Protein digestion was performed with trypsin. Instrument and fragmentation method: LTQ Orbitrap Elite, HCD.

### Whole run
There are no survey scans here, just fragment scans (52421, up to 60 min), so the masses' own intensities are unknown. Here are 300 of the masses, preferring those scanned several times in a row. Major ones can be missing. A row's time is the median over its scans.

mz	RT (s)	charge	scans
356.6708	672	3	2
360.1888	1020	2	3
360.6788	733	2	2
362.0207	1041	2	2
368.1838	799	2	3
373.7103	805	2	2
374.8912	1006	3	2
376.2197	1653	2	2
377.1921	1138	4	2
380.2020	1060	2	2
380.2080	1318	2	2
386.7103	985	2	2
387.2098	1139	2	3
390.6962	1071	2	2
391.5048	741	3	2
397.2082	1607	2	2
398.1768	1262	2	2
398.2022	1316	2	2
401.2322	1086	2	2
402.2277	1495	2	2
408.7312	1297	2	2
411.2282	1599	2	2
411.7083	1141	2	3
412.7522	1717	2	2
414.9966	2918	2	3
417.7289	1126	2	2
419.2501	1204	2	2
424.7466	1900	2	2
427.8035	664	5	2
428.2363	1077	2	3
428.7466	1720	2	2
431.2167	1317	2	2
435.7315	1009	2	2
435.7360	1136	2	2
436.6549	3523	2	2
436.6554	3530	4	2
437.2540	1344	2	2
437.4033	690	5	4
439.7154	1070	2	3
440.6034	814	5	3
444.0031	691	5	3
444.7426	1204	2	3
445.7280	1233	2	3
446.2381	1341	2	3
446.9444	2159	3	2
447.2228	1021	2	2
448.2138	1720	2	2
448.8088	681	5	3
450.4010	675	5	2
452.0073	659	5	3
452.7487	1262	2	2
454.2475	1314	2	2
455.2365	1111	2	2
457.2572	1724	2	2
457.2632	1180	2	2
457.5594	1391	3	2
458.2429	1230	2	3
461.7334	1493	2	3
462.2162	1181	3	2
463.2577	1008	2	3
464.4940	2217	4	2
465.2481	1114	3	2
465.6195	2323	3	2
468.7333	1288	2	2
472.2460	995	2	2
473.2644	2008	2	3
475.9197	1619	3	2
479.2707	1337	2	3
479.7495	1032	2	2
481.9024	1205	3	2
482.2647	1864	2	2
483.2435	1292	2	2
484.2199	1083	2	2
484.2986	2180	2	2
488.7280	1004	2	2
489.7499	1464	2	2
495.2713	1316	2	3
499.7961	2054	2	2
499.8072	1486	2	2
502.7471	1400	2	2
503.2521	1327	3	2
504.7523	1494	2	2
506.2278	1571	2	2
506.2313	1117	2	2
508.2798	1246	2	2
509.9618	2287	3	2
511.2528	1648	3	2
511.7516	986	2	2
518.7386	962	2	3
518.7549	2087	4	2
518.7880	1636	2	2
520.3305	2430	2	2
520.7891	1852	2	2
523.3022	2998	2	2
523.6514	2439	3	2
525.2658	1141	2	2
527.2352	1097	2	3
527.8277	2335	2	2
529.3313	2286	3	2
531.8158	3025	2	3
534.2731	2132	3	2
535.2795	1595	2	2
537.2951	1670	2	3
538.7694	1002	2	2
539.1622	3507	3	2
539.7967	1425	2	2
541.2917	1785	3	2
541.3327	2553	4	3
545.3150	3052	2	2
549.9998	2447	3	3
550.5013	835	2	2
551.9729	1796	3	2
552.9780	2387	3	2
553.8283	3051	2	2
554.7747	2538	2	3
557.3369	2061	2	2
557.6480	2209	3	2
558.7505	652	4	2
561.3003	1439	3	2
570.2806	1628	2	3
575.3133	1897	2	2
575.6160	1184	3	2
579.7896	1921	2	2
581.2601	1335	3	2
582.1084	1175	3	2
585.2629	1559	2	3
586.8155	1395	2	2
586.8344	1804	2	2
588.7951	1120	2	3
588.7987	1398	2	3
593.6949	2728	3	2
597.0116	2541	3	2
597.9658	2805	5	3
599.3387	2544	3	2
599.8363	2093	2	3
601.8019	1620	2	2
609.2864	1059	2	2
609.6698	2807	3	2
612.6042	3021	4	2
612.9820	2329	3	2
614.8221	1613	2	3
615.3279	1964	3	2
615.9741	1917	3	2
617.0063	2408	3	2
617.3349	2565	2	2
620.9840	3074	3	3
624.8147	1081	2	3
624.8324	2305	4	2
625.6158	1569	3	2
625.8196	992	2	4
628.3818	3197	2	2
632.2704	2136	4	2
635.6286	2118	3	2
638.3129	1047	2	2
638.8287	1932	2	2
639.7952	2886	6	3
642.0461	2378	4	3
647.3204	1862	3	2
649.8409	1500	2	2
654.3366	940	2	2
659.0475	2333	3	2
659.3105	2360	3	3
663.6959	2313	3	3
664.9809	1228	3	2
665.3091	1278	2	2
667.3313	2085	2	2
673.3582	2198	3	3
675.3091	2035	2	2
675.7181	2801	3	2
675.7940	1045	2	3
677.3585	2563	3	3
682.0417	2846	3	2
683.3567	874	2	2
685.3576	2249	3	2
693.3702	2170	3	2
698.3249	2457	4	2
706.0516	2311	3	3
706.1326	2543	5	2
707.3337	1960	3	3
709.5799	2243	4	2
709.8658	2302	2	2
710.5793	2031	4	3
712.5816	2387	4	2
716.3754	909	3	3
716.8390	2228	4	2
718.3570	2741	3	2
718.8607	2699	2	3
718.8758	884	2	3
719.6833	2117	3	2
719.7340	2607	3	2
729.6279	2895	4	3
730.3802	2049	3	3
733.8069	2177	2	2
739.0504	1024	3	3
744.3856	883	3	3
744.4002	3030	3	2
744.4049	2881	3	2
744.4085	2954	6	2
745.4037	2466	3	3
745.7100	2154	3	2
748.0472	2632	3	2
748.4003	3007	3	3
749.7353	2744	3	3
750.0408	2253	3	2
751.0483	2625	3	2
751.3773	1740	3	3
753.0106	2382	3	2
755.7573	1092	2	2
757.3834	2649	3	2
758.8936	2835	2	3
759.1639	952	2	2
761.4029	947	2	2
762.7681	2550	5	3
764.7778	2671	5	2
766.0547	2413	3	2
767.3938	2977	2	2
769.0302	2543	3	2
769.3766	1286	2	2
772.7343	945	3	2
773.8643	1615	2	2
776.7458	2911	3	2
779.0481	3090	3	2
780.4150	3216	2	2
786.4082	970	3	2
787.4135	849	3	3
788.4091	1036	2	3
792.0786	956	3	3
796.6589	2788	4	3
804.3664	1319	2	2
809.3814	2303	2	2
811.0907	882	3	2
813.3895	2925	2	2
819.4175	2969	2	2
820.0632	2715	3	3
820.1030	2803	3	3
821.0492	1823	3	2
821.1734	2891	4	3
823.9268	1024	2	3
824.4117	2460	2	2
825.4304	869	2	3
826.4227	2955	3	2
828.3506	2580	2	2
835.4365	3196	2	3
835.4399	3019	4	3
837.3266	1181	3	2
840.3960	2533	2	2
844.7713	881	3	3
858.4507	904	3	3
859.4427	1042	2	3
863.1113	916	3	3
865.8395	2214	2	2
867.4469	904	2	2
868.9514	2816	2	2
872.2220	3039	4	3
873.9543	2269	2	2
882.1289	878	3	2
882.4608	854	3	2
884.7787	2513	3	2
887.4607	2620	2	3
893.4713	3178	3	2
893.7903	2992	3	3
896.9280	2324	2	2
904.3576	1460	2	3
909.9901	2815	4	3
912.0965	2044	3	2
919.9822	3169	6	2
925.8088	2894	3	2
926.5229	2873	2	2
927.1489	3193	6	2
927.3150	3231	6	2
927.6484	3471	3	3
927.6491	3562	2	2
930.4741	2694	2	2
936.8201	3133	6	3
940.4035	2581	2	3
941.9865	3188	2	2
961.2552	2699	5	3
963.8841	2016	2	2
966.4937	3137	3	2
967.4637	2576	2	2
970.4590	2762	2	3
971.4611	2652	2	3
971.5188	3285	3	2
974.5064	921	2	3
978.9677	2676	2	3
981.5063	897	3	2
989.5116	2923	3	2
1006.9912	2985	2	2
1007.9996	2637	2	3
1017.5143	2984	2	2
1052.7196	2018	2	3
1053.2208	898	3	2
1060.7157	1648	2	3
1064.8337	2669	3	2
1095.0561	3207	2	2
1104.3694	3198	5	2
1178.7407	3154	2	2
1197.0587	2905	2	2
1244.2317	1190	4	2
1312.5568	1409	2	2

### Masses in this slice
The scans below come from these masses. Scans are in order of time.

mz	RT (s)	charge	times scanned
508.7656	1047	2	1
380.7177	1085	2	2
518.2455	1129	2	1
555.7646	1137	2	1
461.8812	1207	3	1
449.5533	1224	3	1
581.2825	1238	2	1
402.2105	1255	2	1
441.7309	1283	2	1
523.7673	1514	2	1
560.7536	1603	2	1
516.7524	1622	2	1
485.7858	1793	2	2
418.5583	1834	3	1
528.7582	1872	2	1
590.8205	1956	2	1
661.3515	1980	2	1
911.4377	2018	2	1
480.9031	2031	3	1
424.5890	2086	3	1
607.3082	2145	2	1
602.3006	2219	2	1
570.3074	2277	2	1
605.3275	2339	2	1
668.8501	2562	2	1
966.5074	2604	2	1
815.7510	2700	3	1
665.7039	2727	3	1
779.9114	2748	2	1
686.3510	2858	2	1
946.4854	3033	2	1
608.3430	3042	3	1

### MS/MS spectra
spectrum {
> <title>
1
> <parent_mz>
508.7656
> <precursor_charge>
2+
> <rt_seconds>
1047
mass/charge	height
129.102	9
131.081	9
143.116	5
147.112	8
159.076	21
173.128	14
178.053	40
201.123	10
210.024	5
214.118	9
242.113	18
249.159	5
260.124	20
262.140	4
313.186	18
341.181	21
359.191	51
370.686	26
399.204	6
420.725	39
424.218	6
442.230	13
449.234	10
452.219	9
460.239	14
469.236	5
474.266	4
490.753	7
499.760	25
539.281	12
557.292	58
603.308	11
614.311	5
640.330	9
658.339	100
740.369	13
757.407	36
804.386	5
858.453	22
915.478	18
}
Rank 1: TGTVTPTPDK
Probability: 0.99
Fragment annotation: {"129.102": "y1-H2O", "131.081": "a2", "147.112": "y1", "159.076": "b2", "173.128": "internal-TV-CO", "201.123": "internal-TV", "242.113": "b3-H2O", "260.124": "b3", "262.140": "y2", "341.181": "b4-H2O", "359.191": "b4", "420.725": "y8-H2O++", "442.230": "b5-H2O", "449.234": "y9-H2O++", "460.239": "b5", "499.760": "parent-H2O++", "539.281": "b6-H2O", "557.292": "b6", "640.330": "b7-H2O", "658.339": "b7", "757.407": "y7", "858.453": "y8", "915.478": "y9"}

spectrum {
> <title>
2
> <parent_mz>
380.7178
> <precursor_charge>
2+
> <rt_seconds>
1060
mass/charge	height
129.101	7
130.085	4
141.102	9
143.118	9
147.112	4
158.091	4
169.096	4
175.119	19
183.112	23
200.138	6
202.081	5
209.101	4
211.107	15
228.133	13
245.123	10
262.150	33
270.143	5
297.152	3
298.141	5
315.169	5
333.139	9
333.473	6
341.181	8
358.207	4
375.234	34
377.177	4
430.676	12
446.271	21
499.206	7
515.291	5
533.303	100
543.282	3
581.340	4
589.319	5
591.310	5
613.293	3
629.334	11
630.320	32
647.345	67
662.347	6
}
Rank 1: LNSAISR
Probability: 0.99
Fragment annotation: {"158.091": "y1-NH3", "175.119": "y1", "200.138": "a2", "202.081": "internal-NS", "211.107": "b2-NH3", "228.133": "b2", "245.123": "y2-NH3", "262.150": "y2", "297.152": "b3-H2O", "298.141": "b3-NH3", "315.169": "b3", "358.207": "y3-NH3", "375.234": "y3", "446.271": "y4", "515.291": "y5-H2O", "533.303": "y5", "629.334": "y6-H2O", "630.320": "y6-NH3", "647.345": "y6"}

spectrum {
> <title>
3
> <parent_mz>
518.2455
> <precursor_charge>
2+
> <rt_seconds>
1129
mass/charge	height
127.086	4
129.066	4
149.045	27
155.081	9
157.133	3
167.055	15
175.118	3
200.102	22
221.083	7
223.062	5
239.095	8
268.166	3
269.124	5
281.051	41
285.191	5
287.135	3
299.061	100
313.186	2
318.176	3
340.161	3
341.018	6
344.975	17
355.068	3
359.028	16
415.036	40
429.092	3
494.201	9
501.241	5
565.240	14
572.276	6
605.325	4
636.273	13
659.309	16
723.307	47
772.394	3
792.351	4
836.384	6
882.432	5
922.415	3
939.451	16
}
Rank 1: GAALSAAGM(+15.99)DR
Probability: 0.99
Fragment annotation: {"129.066": "b2", "175.118": "y1", "200.102": "b3", "285.191": "a4", "287.135": "internal-SAAG", "313.186": "b4", "494.201": "y4", "501.241": "y5-CH4SO", "565.240": "y5", "572.276": "y6-CH4SO", "636.273": "y6", "659.309": "y7-CH4SO", "723.307": "y7", "772.394": "y8-CH4SO", "836.384": "y8"}

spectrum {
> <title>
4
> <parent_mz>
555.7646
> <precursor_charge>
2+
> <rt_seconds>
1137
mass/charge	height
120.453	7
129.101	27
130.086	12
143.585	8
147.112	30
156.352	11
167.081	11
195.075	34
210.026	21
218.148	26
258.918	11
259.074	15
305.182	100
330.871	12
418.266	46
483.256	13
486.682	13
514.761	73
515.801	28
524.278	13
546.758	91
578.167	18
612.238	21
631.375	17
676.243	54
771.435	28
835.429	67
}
Rank 1: QM(+15.99)GM(+15.99)NVISAK
Probability: 0.99
Fragment annotation: {"129.101": "y1-H2O", "130.086": "y1-NH3", "147.112": "y1", "218.148": "y2", "259.074": "b2-NH3", "305.182": "y3", "418.266": "y4", "546.758": "parent-H2O++", "631.375": "y6", "676.243": "b6-NH3", "771.435": "y8-CH4SO", "835.429": "y8"}

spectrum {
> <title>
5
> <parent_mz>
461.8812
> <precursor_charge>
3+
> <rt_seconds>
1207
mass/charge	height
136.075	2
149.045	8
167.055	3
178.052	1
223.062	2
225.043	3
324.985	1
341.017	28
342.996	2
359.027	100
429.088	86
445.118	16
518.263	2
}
Rank 1: KDDIC(+57.02)YATQNR
Probability: 0.60
Also possible: none of these (0.40)
Fragment annotation: {"136.075": "Imm-Y", "518.263": "y4"}

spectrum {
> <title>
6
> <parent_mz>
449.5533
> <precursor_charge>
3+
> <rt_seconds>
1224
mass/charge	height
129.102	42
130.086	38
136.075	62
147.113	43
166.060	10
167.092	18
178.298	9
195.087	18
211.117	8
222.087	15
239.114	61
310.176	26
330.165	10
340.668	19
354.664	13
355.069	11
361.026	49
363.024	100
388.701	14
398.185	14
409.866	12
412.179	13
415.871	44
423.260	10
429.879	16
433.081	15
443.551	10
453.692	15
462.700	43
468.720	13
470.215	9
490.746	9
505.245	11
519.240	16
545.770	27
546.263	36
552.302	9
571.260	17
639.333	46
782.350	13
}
Rank 1: THQGFHSELYK
Probability: 0.99
Fragment annotation: {"129.102": "y1-H2O", "130.086": "y1-NH3", "136.075": "Imm-Y", "147.113": "y1", "211.117": "a2", "239.114": "b2", "310.176": "y2", "330.165": "internal-SEL", "354.664": "b6++", "388.701": "y6++", "398.185": "b7++", "415.871": "y10+++", "423.260": "y3", "443.551": "parent-H2O+++", "453.692": "b8-H2O++", "462.700": "b8++", "470.215": "internal-HQGF", "490.746": "y8++", "519.240": "b9++", "545.770": "y9-H2O++", "546.263": "y9-NH3++", "552.302": "y4", "571.260": "b5", "639.333": "y5"}

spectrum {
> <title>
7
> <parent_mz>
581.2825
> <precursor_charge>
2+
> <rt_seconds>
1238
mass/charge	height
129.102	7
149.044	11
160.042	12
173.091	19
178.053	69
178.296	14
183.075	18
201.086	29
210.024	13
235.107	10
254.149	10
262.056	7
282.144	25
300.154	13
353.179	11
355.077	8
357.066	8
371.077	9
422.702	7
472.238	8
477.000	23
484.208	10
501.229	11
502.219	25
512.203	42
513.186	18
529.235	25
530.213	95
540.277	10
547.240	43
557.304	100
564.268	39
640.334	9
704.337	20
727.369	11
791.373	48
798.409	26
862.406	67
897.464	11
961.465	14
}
Rank 1: EAVASM(+15.99)PGVER
Probability: 0.99
Fragment annotation: {"173.091": "a2", "183.075": "b2-H2O", "201.086": "b2", "254.149": "internal-PGV", "282.144": "b3-H2O", "300.154": "b3", "353.179": "b4-H2O", "422.702": "y8-H2O++", "472.238": "y9-H2O++", "540.277": "y5-NH3", "557.304": "y5", "640.334": "y6-CH4SO", "704.337": "y6", "727.369": "y7-CH4SO", "791.373": "y7", "798.409": "y8-CH4SO", "862.406": "y8", "961.465": "y9"}

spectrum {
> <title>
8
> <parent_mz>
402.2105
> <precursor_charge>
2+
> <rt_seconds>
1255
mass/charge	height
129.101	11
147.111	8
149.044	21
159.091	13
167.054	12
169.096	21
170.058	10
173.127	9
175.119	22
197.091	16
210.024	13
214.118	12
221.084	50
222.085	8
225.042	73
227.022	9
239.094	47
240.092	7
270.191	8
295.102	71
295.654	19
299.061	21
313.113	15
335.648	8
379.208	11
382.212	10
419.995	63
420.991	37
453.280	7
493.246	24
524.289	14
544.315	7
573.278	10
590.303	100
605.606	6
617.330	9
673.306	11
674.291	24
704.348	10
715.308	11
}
Rank 1: VNPNGFR
Probability: 0.99
Fragment annotation: {"175.119": "y1", "197.091": "b2-NH3", "214.118": "b2", "295.654": "y5++", "379.208": "y3", "493.246": "y4", "573.278": "y5-NH3", "590.303": "y5", "704.348": "y6"}

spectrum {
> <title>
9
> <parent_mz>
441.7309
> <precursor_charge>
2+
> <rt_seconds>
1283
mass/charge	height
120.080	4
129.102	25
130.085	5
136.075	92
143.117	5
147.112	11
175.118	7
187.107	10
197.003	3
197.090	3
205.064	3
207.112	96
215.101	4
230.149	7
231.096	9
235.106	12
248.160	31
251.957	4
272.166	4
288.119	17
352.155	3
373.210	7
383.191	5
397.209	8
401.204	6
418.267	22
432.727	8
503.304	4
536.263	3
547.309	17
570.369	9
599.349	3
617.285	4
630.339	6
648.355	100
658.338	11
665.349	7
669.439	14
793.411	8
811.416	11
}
Rank 1: AYTEGITK
Probability: 0.99
Fragment annotation: {"129.102": "y1-H2O", "130.085": "y1-NH3", "136.075": "Imm-Y", "147.112": "y1", "207.112": "a2", "230.149": "y2-H2O", "231.096": "internal-TE", "235.106": "b2", "248.160": "y2", "288.119": "internal-TEG", "397.209": "y7-H2O++", "401.204": "internal-TEGI", "418.267": "y4", "432.727": "parent-H2O++", "547.309": "y5", "617.285": "b6-H2O", "630.339": "y6-H2O", "648.355": "y6", "793.411": "y7-H2O", "811.416": "y7"}

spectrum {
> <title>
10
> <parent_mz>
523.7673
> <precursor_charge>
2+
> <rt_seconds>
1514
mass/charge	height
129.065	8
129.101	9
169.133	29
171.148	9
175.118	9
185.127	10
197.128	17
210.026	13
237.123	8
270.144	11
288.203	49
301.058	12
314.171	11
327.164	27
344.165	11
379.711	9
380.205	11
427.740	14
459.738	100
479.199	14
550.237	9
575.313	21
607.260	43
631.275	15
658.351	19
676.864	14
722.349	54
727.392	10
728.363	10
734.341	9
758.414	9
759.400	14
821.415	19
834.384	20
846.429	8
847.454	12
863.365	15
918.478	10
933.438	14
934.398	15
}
Rank 1: GAPVM(+15.99)ATDLR
Probability: 0.99
Fragment annotation: {"129.065": "b2", "175.118": "y1", "288.203": "y2", "344.165": "internal-PVM(+15.99)", "427.740": "y8-CH4SO++", "459.738": "y8++", "575.313": "y5", "631.275": "internal-PVM(+15.99)ATD", "658.351": "y6-CH4SO", "722.349": "y6", "821.415": "y7"}

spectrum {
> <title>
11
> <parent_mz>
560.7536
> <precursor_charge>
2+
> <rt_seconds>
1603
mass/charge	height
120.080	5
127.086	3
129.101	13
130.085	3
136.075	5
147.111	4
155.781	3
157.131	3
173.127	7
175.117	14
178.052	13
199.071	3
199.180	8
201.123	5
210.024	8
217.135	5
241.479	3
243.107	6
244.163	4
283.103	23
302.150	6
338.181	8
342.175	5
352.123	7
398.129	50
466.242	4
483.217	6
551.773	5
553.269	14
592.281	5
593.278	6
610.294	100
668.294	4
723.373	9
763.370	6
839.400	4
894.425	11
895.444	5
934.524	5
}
Rank 1: (-17.03)-QGNDIGSQYR
Probability: 0.99
Fragment annotation: {"136.075": "Imm-Y", "175.117": "y1", "283.103": "b3", "338.181": "y2", "398.129": "b4", "466.242": "y3", "553.269": "y4", "592.281": "y5-H2O", "593.278": "y5-NH3", "610.294": "y5", "723.373": "y6"}

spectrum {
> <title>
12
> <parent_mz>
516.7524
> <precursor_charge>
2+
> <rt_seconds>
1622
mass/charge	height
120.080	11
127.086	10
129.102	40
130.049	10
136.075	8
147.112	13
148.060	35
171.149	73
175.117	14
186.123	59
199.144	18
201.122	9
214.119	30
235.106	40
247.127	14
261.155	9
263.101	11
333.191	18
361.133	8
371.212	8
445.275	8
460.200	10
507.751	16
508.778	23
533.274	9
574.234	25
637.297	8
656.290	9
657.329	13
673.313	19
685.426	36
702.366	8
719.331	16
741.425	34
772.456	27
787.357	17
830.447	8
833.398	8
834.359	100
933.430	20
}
Rank 1: VVDADAEWK
Probability: 0.99
Fragment annotation: {"129.102": "y1-H2O", "147.112": "y1", "171.149": "a2", "199.144": "b2", "333.191": "y2", "507.751": "parent-H2O++", "533.274": "y4", "719.331": "y6", "834.359": "y7", "933.430": "y8"}

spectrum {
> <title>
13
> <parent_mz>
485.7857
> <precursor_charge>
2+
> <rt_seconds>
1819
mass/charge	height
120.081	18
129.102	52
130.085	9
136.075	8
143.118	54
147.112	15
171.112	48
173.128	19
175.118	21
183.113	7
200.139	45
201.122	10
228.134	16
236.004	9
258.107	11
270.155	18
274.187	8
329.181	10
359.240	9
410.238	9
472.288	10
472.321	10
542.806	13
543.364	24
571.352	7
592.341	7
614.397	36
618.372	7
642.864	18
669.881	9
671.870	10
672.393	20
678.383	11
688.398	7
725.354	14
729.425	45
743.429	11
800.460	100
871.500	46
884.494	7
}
Rank 1: VAADAALIAR
Probability: 0.99
Fragment annotation: {"143.118": "a2", "171.112": "b2", "175.118": "y1", "258.107": "internal-AAD", "359.240": "y3", "472.321": "y4", "543.364": "y5", "614.397": "y6", "729.425": "y7", "800.460": "y8", "871.500": "y9"}

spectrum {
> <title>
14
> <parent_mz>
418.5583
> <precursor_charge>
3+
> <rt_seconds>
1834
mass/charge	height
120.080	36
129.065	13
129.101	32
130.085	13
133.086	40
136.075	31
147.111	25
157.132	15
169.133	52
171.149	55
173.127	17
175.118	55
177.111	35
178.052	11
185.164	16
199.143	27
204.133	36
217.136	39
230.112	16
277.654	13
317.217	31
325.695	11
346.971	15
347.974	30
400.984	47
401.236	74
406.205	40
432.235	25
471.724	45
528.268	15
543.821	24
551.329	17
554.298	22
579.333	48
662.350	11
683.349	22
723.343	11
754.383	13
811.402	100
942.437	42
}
Rank 1: VVLMGAEHLER
Probability: 0.99
Fragment annotation: {"171.149": "a2", "175.118": "y1", "199.143": "b2", "277.654": "y4++", "406.205": "y7++", "471.724": "y8++", "528.268": "y9++", "554.298": "y4", "683.349": "y5", "754.383": "y6", "811.402": "y7", "942.437": "y8"}

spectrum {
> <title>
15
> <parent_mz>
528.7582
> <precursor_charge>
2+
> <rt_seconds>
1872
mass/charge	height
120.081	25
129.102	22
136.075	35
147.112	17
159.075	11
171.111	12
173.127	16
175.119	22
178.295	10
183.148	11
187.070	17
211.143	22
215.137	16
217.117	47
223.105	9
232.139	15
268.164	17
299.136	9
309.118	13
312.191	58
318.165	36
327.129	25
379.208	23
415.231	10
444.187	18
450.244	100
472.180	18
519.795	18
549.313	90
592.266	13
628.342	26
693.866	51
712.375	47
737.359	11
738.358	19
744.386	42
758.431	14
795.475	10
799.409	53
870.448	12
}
Rank 1: EGASYVAFGR
Probability: 0.99
Fragment annotation: {"120.081": "Imm-F", "136.075": "Imm-Y", "159.075": "a2", "171.111": "internal-VA", "175.119": "y1", "187.070": "b2", "232.139": "y2", "327.129": "b4-H2O", "379.208": "y3", "450.244": "y4", "549.313": "y5", "712.375": "y6", "799.409": "y7", "870.448": "y8"}

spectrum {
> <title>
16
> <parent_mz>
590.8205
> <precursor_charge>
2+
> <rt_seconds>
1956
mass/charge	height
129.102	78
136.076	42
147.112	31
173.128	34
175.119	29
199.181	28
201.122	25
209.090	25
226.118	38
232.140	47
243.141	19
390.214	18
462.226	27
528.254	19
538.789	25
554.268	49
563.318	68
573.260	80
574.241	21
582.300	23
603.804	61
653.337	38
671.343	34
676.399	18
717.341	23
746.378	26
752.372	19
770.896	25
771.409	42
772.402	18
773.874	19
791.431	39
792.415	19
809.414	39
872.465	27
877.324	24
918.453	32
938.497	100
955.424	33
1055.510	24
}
Rank 1: NKFDIPGYVK
Probability: 0.99
Fragment annotation: {"129.102": "y1-H2O", "136.076": "Imm-Y", "147.112": "y1", "226.118": "b2-NH3", "243.141": "b2", "390.214": "b3", "563.318": "y5", "582.300": "parent-NH3++", "676.399": "y6", "772.402": "b7", "791.431": "y7", "938.497": "y8"}

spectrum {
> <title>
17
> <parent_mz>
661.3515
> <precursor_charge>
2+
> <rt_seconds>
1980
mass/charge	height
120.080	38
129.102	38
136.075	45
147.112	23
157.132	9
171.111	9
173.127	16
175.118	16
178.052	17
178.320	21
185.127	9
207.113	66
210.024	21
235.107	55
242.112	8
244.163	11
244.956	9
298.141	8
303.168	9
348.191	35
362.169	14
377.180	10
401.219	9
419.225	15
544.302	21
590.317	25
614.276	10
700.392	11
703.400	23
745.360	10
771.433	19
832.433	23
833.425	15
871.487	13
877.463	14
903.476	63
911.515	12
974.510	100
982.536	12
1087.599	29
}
Rank 1: SFIAAEIEDAKK
Probability: 0.99
Fragment annotation: {"120.080": "Imm-F", "129.102": "y1-H2O", "147.112": "y1", "157.132": "internal-IA-CO", "185.127": "internal-IA", "207.113": "a2", "235.107": "b2", "348.191": "b3", "401.219": "b4-H2O", "419.225": "b4", "544.302": "y10++", "590.317": "y5", "703.400": "y6", "832.433": "y7", "903.476": "y8", "974.510": "y9", "1087.599": "y10"}

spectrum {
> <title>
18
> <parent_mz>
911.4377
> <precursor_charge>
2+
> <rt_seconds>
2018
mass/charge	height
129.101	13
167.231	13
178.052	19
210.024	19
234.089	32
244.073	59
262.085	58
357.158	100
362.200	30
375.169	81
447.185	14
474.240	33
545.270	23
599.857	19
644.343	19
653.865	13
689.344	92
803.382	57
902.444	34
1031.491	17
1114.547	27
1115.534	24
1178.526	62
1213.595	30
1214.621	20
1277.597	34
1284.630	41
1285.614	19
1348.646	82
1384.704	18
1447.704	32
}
Rank 1: C(+57.02)TIVAVM(+15.99)EVNPTETNK
Probability: 0.99
Fragment annotation: {"129.101": "y1-H2O", "234.089": "a2", "244.073": "b2-H2O", "262.085": "b2", "357.158": "b3-H2O", "362.200": "y3", "375.169": "b3", "474.240": "b4", "545.270": "b5", "644.343": "b6", "689.344": "y6", "803.382": "y7", "902.444": "y8", "1031.491": "y9", "1115.534": "b10-H2O", "1178.526": "y10", "1213.595": "y11-CH4SO", "1277.597": "y11", "1284.630": "y12-CH4SO", "1348.646": "y12", "1447.704": "y13"}

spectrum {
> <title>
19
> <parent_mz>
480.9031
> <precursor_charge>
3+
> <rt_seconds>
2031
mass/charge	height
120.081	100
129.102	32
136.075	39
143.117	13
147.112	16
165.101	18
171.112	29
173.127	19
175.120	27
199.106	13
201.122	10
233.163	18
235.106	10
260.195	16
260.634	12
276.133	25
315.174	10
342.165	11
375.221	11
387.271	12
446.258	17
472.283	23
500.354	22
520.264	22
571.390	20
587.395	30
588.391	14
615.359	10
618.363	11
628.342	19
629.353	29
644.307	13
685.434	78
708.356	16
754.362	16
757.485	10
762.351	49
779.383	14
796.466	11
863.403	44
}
Rank 1: unidentified

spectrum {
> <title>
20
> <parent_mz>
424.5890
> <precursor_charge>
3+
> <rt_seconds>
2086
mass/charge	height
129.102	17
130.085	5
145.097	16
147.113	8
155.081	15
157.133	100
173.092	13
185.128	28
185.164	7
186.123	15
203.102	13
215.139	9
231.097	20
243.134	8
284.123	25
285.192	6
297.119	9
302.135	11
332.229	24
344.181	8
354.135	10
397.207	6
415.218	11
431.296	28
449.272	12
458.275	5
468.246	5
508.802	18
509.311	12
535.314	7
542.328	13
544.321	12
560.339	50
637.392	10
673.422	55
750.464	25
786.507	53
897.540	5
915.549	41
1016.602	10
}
Rank 1: ALATELIEVGKK
Probability: 0.99
Fragment annotation: {"129.102": "y1-H2O", "130.085": "y1-NH3", "145.097": "internal-AT-CO", "147.113": "y1", "155.081": "internal-AT-H2O", "157.133": "a2", "173.092": "internal-AT", "185.128": "b2", "186.123": "internal-GK", "203.102": "internal-TE-CO", "215.139": "internal-EL-CO", "231.097": "internal-TE", "243.134": "internal-EL", "284.123": "internal-ATE-H2O", "285.192": "internal-VGK", "302.135": "internal-ATE", "332.229": "y3", "344.181": "internal-TEL", "415.218": "internal-LATE", "431.296": "y4", "449.272": "y8-H2O++", "458.275": "y8++", "468.246": "b5-H2O", "508.802": "y9++", "535.314": "y10-H2O++", "542.328": "y5-H2O", "544.321": "y10++", "560.339": "y5", "673.422": "y6", "786.507": "y7", "897.540": "y8-H2O", "915.549": "y8", "1016.602": "y9"}

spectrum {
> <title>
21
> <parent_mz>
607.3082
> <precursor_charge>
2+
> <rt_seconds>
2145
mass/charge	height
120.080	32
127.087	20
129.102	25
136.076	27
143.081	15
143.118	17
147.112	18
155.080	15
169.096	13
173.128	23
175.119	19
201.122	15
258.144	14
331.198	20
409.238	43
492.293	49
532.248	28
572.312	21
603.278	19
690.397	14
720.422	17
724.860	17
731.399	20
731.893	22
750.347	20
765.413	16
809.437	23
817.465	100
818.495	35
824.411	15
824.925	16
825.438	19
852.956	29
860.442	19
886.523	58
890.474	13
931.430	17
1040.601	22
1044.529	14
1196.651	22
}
Rank 1: YDGLAYSLPSK
Probability: 0.90
Fragment annotation: {"129.102": "y1-H2O", "136.076": "Imm-Y", "147.112": "y1", "331.198": "y3", "765.413": "y7"}

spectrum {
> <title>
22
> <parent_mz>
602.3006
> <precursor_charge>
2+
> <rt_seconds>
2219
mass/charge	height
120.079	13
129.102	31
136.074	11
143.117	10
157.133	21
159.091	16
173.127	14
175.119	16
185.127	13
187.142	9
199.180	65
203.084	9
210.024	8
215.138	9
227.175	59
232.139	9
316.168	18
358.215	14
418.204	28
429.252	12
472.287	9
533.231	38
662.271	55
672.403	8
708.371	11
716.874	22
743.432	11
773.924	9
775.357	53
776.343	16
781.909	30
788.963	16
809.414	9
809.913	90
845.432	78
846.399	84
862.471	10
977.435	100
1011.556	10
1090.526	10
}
Rank 1: LLMALEN(+0.98)GEGR
Probability: 0.99
Fragment annotation: {"157.133": "internal-AL-CO", "175.119": "y1", "185.127": "internal-AL", "199.180": "a2", "203.084": "internal-MA", "227.175": "b2", "232.139": "y2", "316.168": "internal-LMA", "358.215": "b3", "418.204": "y4", "429.252": "b4", "533.231": "y5", "662.271": "y6", "775.357": "y7", "846.399": "y8", "977.435": "y9", "1090.526": "y10"}

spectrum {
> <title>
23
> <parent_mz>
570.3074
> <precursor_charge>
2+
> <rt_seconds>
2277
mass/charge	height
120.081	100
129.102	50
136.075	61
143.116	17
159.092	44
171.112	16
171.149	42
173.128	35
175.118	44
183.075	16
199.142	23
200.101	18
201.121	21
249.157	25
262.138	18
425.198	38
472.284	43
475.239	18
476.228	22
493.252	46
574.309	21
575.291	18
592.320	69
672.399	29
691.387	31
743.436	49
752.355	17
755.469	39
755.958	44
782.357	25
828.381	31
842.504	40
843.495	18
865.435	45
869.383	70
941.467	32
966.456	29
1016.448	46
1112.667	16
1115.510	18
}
Rank 1: VVLAEFGYGGK
Probability: 0.60
Also possible: none of these (0.40)
Fragment annotation: {"120.081": "Imm-F", "129.102": "y1-H2O", "136.075": "Imm-Y", "171.149": "a2", "199.142": "b2", "828.381": "y8", "941.467": "y9"}

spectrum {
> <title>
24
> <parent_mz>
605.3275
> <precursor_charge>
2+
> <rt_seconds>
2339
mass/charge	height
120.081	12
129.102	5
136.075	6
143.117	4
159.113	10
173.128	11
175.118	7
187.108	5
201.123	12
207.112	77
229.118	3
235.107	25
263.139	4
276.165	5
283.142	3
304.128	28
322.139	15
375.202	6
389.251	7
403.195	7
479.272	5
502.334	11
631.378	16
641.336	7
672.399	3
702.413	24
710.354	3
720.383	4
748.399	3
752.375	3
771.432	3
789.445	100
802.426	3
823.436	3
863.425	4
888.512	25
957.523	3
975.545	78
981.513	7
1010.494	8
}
Rank 1: SFSVSAEIITR
Probability: 0.99
Fragment annotation: {"120.081": "Imm-F", "159.113": "internal-SV-CO", "175.118": "y1", "187.108": "internal-SV", "207.112": "a2", "235.107": "b2", "276.165": "y2", "304.128": "b3-H2O", "322.139": "b3", "389.251": "y3", "403.195": "b4-H2O", "479.272": "y9-H2O++", "502.334": "y4", "631.378": "y5", "702.413": "y6", "771.432": "y7-H2O", "789.445": "y7", "888.512": "y8", "975.545": "y9"}

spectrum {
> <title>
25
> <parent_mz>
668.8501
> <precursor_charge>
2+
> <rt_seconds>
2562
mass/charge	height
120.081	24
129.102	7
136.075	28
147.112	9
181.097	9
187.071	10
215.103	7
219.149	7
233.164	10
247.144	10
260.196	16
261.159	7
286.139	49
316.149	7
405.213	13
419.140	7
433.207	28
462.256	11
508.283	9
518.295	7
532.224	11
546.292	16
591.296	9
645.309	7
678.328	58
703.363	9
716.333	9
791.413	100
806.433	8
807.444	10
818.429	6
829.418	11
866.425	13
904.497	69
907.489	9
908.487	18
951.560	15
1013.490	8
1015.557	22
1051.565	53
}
Rank 1: ADVFIISESDIK
Probability: 0.99
Fragment annotation: {"120.081": "Imm-F", "129.102": "y1-H2O", "147.112": "y1", "187.071": "b2", "215.103": "internal-DV", "219.149": "internal-VF-CO", "233.164": "internal-FI-CO", "247.144": "internal-VF", "260.196": "y2", "261.159": "internal-FI", "286.139": "b3", "316.149": "internal-SDI", "405.213": "a4", "419.140": "internal-SESD", "433.207": "b4", "462.256": "y4", "518.295": "a5", "546.292": "b5", "591.296": "y5", "678.328": "y6", "791.413": "y7", "904.497": "y8", "1051.565": "y9"}

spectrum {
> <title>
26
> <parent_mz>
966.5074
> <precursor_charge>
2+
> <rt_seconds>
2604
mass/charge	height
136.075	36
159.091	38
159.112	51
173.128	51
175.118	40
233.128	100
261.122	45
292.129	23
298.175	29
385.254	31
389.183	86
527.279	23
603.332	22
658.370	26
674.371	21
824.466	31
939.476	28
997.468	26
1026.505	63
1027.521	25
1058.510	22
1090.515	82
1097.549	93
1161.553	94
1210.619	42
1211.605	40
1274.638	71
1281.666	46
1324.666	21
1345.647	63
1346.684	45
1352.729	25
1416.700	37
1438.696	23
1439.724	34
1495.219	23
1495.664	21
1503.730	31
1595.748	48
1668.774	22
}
Rank 1: LTTLSAALASN(+0.98)DVAAM(+15.99)PIR
Probability: 0.90
Fragment annotation: {"175.118": "y1", "298.175": "b3-H2O", "385.254": "y3", "389.183": "internal-VAAM(+15.99)", "603.332": "y5", "658.370": "b7", "674.371": "y6", "1027.521": "b11-NH3", "1090.515": "y10", "1097.549": "y11-CH4SO", "1161.553": "y11", "1274.638": "y12", "1281.666": "y13-CH4SO", "1416.700": "y14", "1503.730": "y15"}

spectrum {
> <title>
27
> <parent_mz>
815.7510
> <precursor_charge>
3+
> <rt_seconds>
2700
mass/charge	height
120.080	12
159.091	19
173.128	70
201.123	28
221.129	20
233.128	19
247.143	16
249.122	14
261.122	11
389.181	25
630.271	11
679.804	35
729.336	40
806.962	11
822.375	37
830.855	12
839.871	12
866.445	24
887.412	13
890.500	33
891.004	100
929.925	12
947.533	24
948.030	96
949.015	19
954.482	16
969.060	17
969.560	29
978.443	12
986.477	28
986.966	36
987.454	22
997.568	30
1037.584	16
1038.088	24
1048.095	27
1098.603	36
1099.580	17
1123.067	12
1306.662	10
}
Rank 1: TVLGDIDPSQLGIVDC(+57.02)HDHLIK
Probability: 0.60
Also possible: none of these (0.40)
Fragment annotation: {"173.128": "a2", "201.123": "b2", "866.445": "y15++", "1123.067": "y20++", "1306.662": "y11"}

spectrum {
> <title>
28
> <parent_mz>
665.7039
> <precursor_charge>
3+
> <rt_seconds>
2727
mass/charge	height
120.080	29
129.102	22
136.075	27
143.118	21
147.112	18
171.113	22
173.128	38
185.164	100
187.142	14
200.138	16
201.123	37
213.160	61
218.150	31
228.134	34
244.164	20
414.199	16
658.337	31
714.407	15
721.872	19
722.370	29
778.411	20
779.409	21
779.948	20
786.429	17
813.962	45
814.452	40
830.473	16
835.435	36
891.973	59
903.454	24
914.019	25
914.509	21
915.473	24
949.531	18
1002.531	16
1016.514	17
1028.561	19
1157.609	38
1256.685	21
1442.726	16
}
Rank 1: LVLNIDAVEIEKPDLDAK
Probability: 0.99
Fragment annotation: {"129.102": "y1-H2O", "143.118": "internal-AV-CO", "147.112": "y1", "171.113": "internal-AV", "185.164": "a2", "200.138": "y2-H2O", "201.123": "y2-NH3", "213.160": "b2", "218.150": "y2", "228.134": "internal-LN", "414.199": "internal-NIDA", "658.337": "y6", "721.872": "y13++", "722.370": "y13++ isotope", "778.411": "y14++", "786.429": "y7", "835.435": "y15++", "891.973": "y16++", "915.473": "y8", "949.531": "b9-H2O", "1028.561": "y9", "1157.609": "y10", "1256.685": "y11", "1442.726": "y13"}

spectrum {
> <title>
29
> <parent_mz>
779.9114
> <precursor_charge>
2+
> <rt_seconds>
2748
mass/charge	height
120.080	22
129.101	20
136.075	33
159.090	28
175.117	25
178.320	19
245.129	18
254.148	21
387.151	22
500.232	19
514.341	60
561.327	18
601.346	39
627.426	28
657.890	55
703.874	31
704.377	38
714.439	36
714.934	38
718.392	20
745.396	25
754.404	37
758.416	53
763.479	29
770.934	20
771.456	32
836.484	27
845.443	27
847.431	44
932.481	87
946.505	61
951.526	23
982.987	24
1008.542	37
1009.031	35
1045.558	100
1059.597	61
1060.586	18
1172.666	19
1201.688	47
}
Rank 1: GAEELLVESELIEK
Probability: 0.90
Fragment annotation: {"129.101": "y1-H2O", "387.151": "b4", "500.232": "b5", "718.392": "y6", "847.431": "y7", "946.505": "y8", "1059.597": "y9", "1172.666": "y10"}

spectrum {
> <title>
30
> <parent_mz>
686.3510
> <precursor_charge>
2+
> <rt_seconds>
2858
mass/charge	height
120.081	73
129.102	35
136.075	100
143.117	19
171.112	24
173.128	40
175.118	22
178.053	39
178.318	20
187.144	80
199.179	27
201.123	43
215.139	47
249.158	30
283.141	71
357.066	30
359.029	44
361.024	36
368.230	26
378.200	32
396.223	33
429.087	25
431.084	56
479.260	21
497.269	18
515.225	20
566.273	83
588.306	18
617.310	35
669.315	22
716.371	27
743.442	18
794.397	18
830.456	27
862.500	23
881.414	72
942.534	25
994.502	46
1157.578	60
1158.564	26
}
Rank 1: TLYLSLDPYMR
Probability: 0.99
Fragment annotation: {"136.075": "Imm-Y", "175.118": "y1", "187.144": "a2", "215.139": "b2", "378.200": "b3", "566.273": "y4", "794.397": "y6", "881.414": "y7", "994.502": "y8", "1157.578": "y9"}

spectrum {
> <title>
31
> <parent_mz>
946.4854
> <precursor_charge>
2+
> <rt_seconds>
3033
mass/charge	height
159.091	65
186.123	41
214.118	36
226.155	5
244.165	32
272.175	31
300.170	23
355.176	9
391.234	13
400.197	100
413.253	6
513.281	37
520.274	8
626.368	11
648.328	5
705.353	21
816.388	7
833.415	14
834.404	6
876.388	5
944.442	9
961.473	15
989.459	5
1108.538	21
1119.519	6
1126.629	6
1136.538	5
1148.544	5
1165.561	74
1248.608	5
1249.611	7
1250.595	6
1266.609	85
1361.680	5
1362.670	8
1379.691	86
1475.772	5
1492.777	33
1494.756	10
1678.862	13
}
Rank 1: NVWILTGFQQGQEFPK
Probability: 0.99
Fragment annotation: {"159.091": "Imm-W", "186.123": "a2", "214.118": "b2", "226.155": "y2-H2O", "244.165": "y2", "272.175": "internal-WI-CO", "300.170": "internal-WI", "391.234": "y3", "400.197": "b3", "413.253": "internal-WIL", "513.281": "b4", "520.274": "y4", "626.368": "b5", "648.328": "y5", "705.353": "y6", "816.388": "y7-NH3", "833.415": "y7", "944.442": "y8-NH3", "961.473": "y8", "1108.538": "y9", "1148.544": "y10-NH3", "1165.561": "y10", "1248.608": "y11-H2O", "1249.611": "y11-H2O isotope", "1266.609": "y11", "1361.680": "y12-H2O", "1362.670": "y12-NH3", "1379.691": "y12", "1492.777": "y13", "1678.862": "y14"}

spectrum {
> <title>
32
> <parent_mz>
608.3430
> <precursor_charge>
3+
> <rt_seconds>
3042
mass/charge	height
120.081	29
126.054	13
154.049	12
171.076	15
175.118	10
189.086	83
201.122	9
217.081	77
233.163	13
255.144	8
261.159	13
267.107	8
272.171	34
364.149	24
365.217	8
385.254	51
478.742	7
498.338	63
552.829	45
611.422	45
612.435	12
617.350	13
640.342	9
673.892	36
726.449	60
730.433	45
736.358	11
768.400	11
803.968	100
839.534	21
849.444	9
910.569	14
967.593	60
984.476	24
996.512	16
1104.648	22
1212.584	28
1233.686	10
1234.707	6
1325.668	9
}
Rank 1: SEFLLEHGAIDLIIPR
Probability: 0.90
Fragment annotation: {"120.081": "Imm-F", "175.118": "y1", "189.086": "a2", "217.081": "b2", "233.163": "internal-FL-CO", "255.144": "y2-NH3", "261.159": "internal-FL", "267.107": "internal-EH", "272.171": "y2", "364.149": "b3", "385.254": "y3", "498.338": "y4", "552.829": "y10++", "611.422": "y5", "617.350": "y11++", "673.892": "y12++", "726.449": "y6", "730.433": "y13++", "803.968": "y14++", "839.534": "y7", "910.569": "y8", "967.593": "y9", "984.476": "b9", "1104.648": "y10", "1212.584": "b11", "1233.686": "y11", "1325.668": "b12"}

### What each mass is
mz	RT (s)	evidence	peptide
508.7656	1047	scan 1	TGTVTPTPDK
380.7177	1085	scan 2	LNSAISR
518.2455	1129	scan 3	GAALSAAGM(+15.99)DR
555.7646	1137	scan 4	QM(+15.99)GM(+15.99)NVISAK
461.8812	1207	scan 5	KDDIC(+57.02)YATQNR (uncertain)
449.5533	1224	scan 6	THQGFHSELYK
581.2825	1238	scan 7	EAVASM(+15.99)PGVER
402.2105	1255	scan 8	VNPNGFR
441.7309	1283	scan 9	AYTEGITK
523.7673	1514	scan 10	GAPVM(+15.99)ATDLR
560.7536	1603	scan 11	(-17.03)-QGNDIGSQYR
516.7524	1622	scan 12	VVDADAEWK
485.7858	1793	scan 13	VAADAALIAR
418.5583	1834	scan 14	VVLMGAEHLER
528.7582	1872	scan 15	EGASYVAFGR
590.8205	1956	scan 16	NKFDIPGYVK
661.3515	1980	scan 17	SFIAAEIEDAKK
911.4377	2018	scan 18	C(+57.02)TIVAVM(+15.99)EVNPTETNK
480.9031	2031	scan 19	no label
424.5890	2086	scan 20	ALATELIEVGKK
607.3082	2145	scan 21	YDGLAYSLPSK
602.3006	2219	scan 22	LLMALEN(+0.98)GEGR
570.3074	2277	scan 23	VVLAEFGYGGK (uncertain)
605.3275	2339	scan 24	SFSVSAEIITR
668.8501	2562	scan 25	ADVFIISESDIK
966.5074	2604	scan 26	LTTLSAALASN(+0.98)DVAAM(+15.99)PIR
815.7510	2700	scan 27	TVLGDIDPSQLGIVDC(+57.02)HDHLIK (uncertain)
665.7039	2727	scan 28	LVLNIDAVEIEKPDLDAK
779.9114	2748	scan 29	GAEELLVESELIEK
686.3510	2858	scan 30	TLYLSLDPYMR
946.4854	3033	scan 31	NVWILTGFQQGQEFPK
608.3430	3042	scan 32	SEFLLEHGAIDLIIPR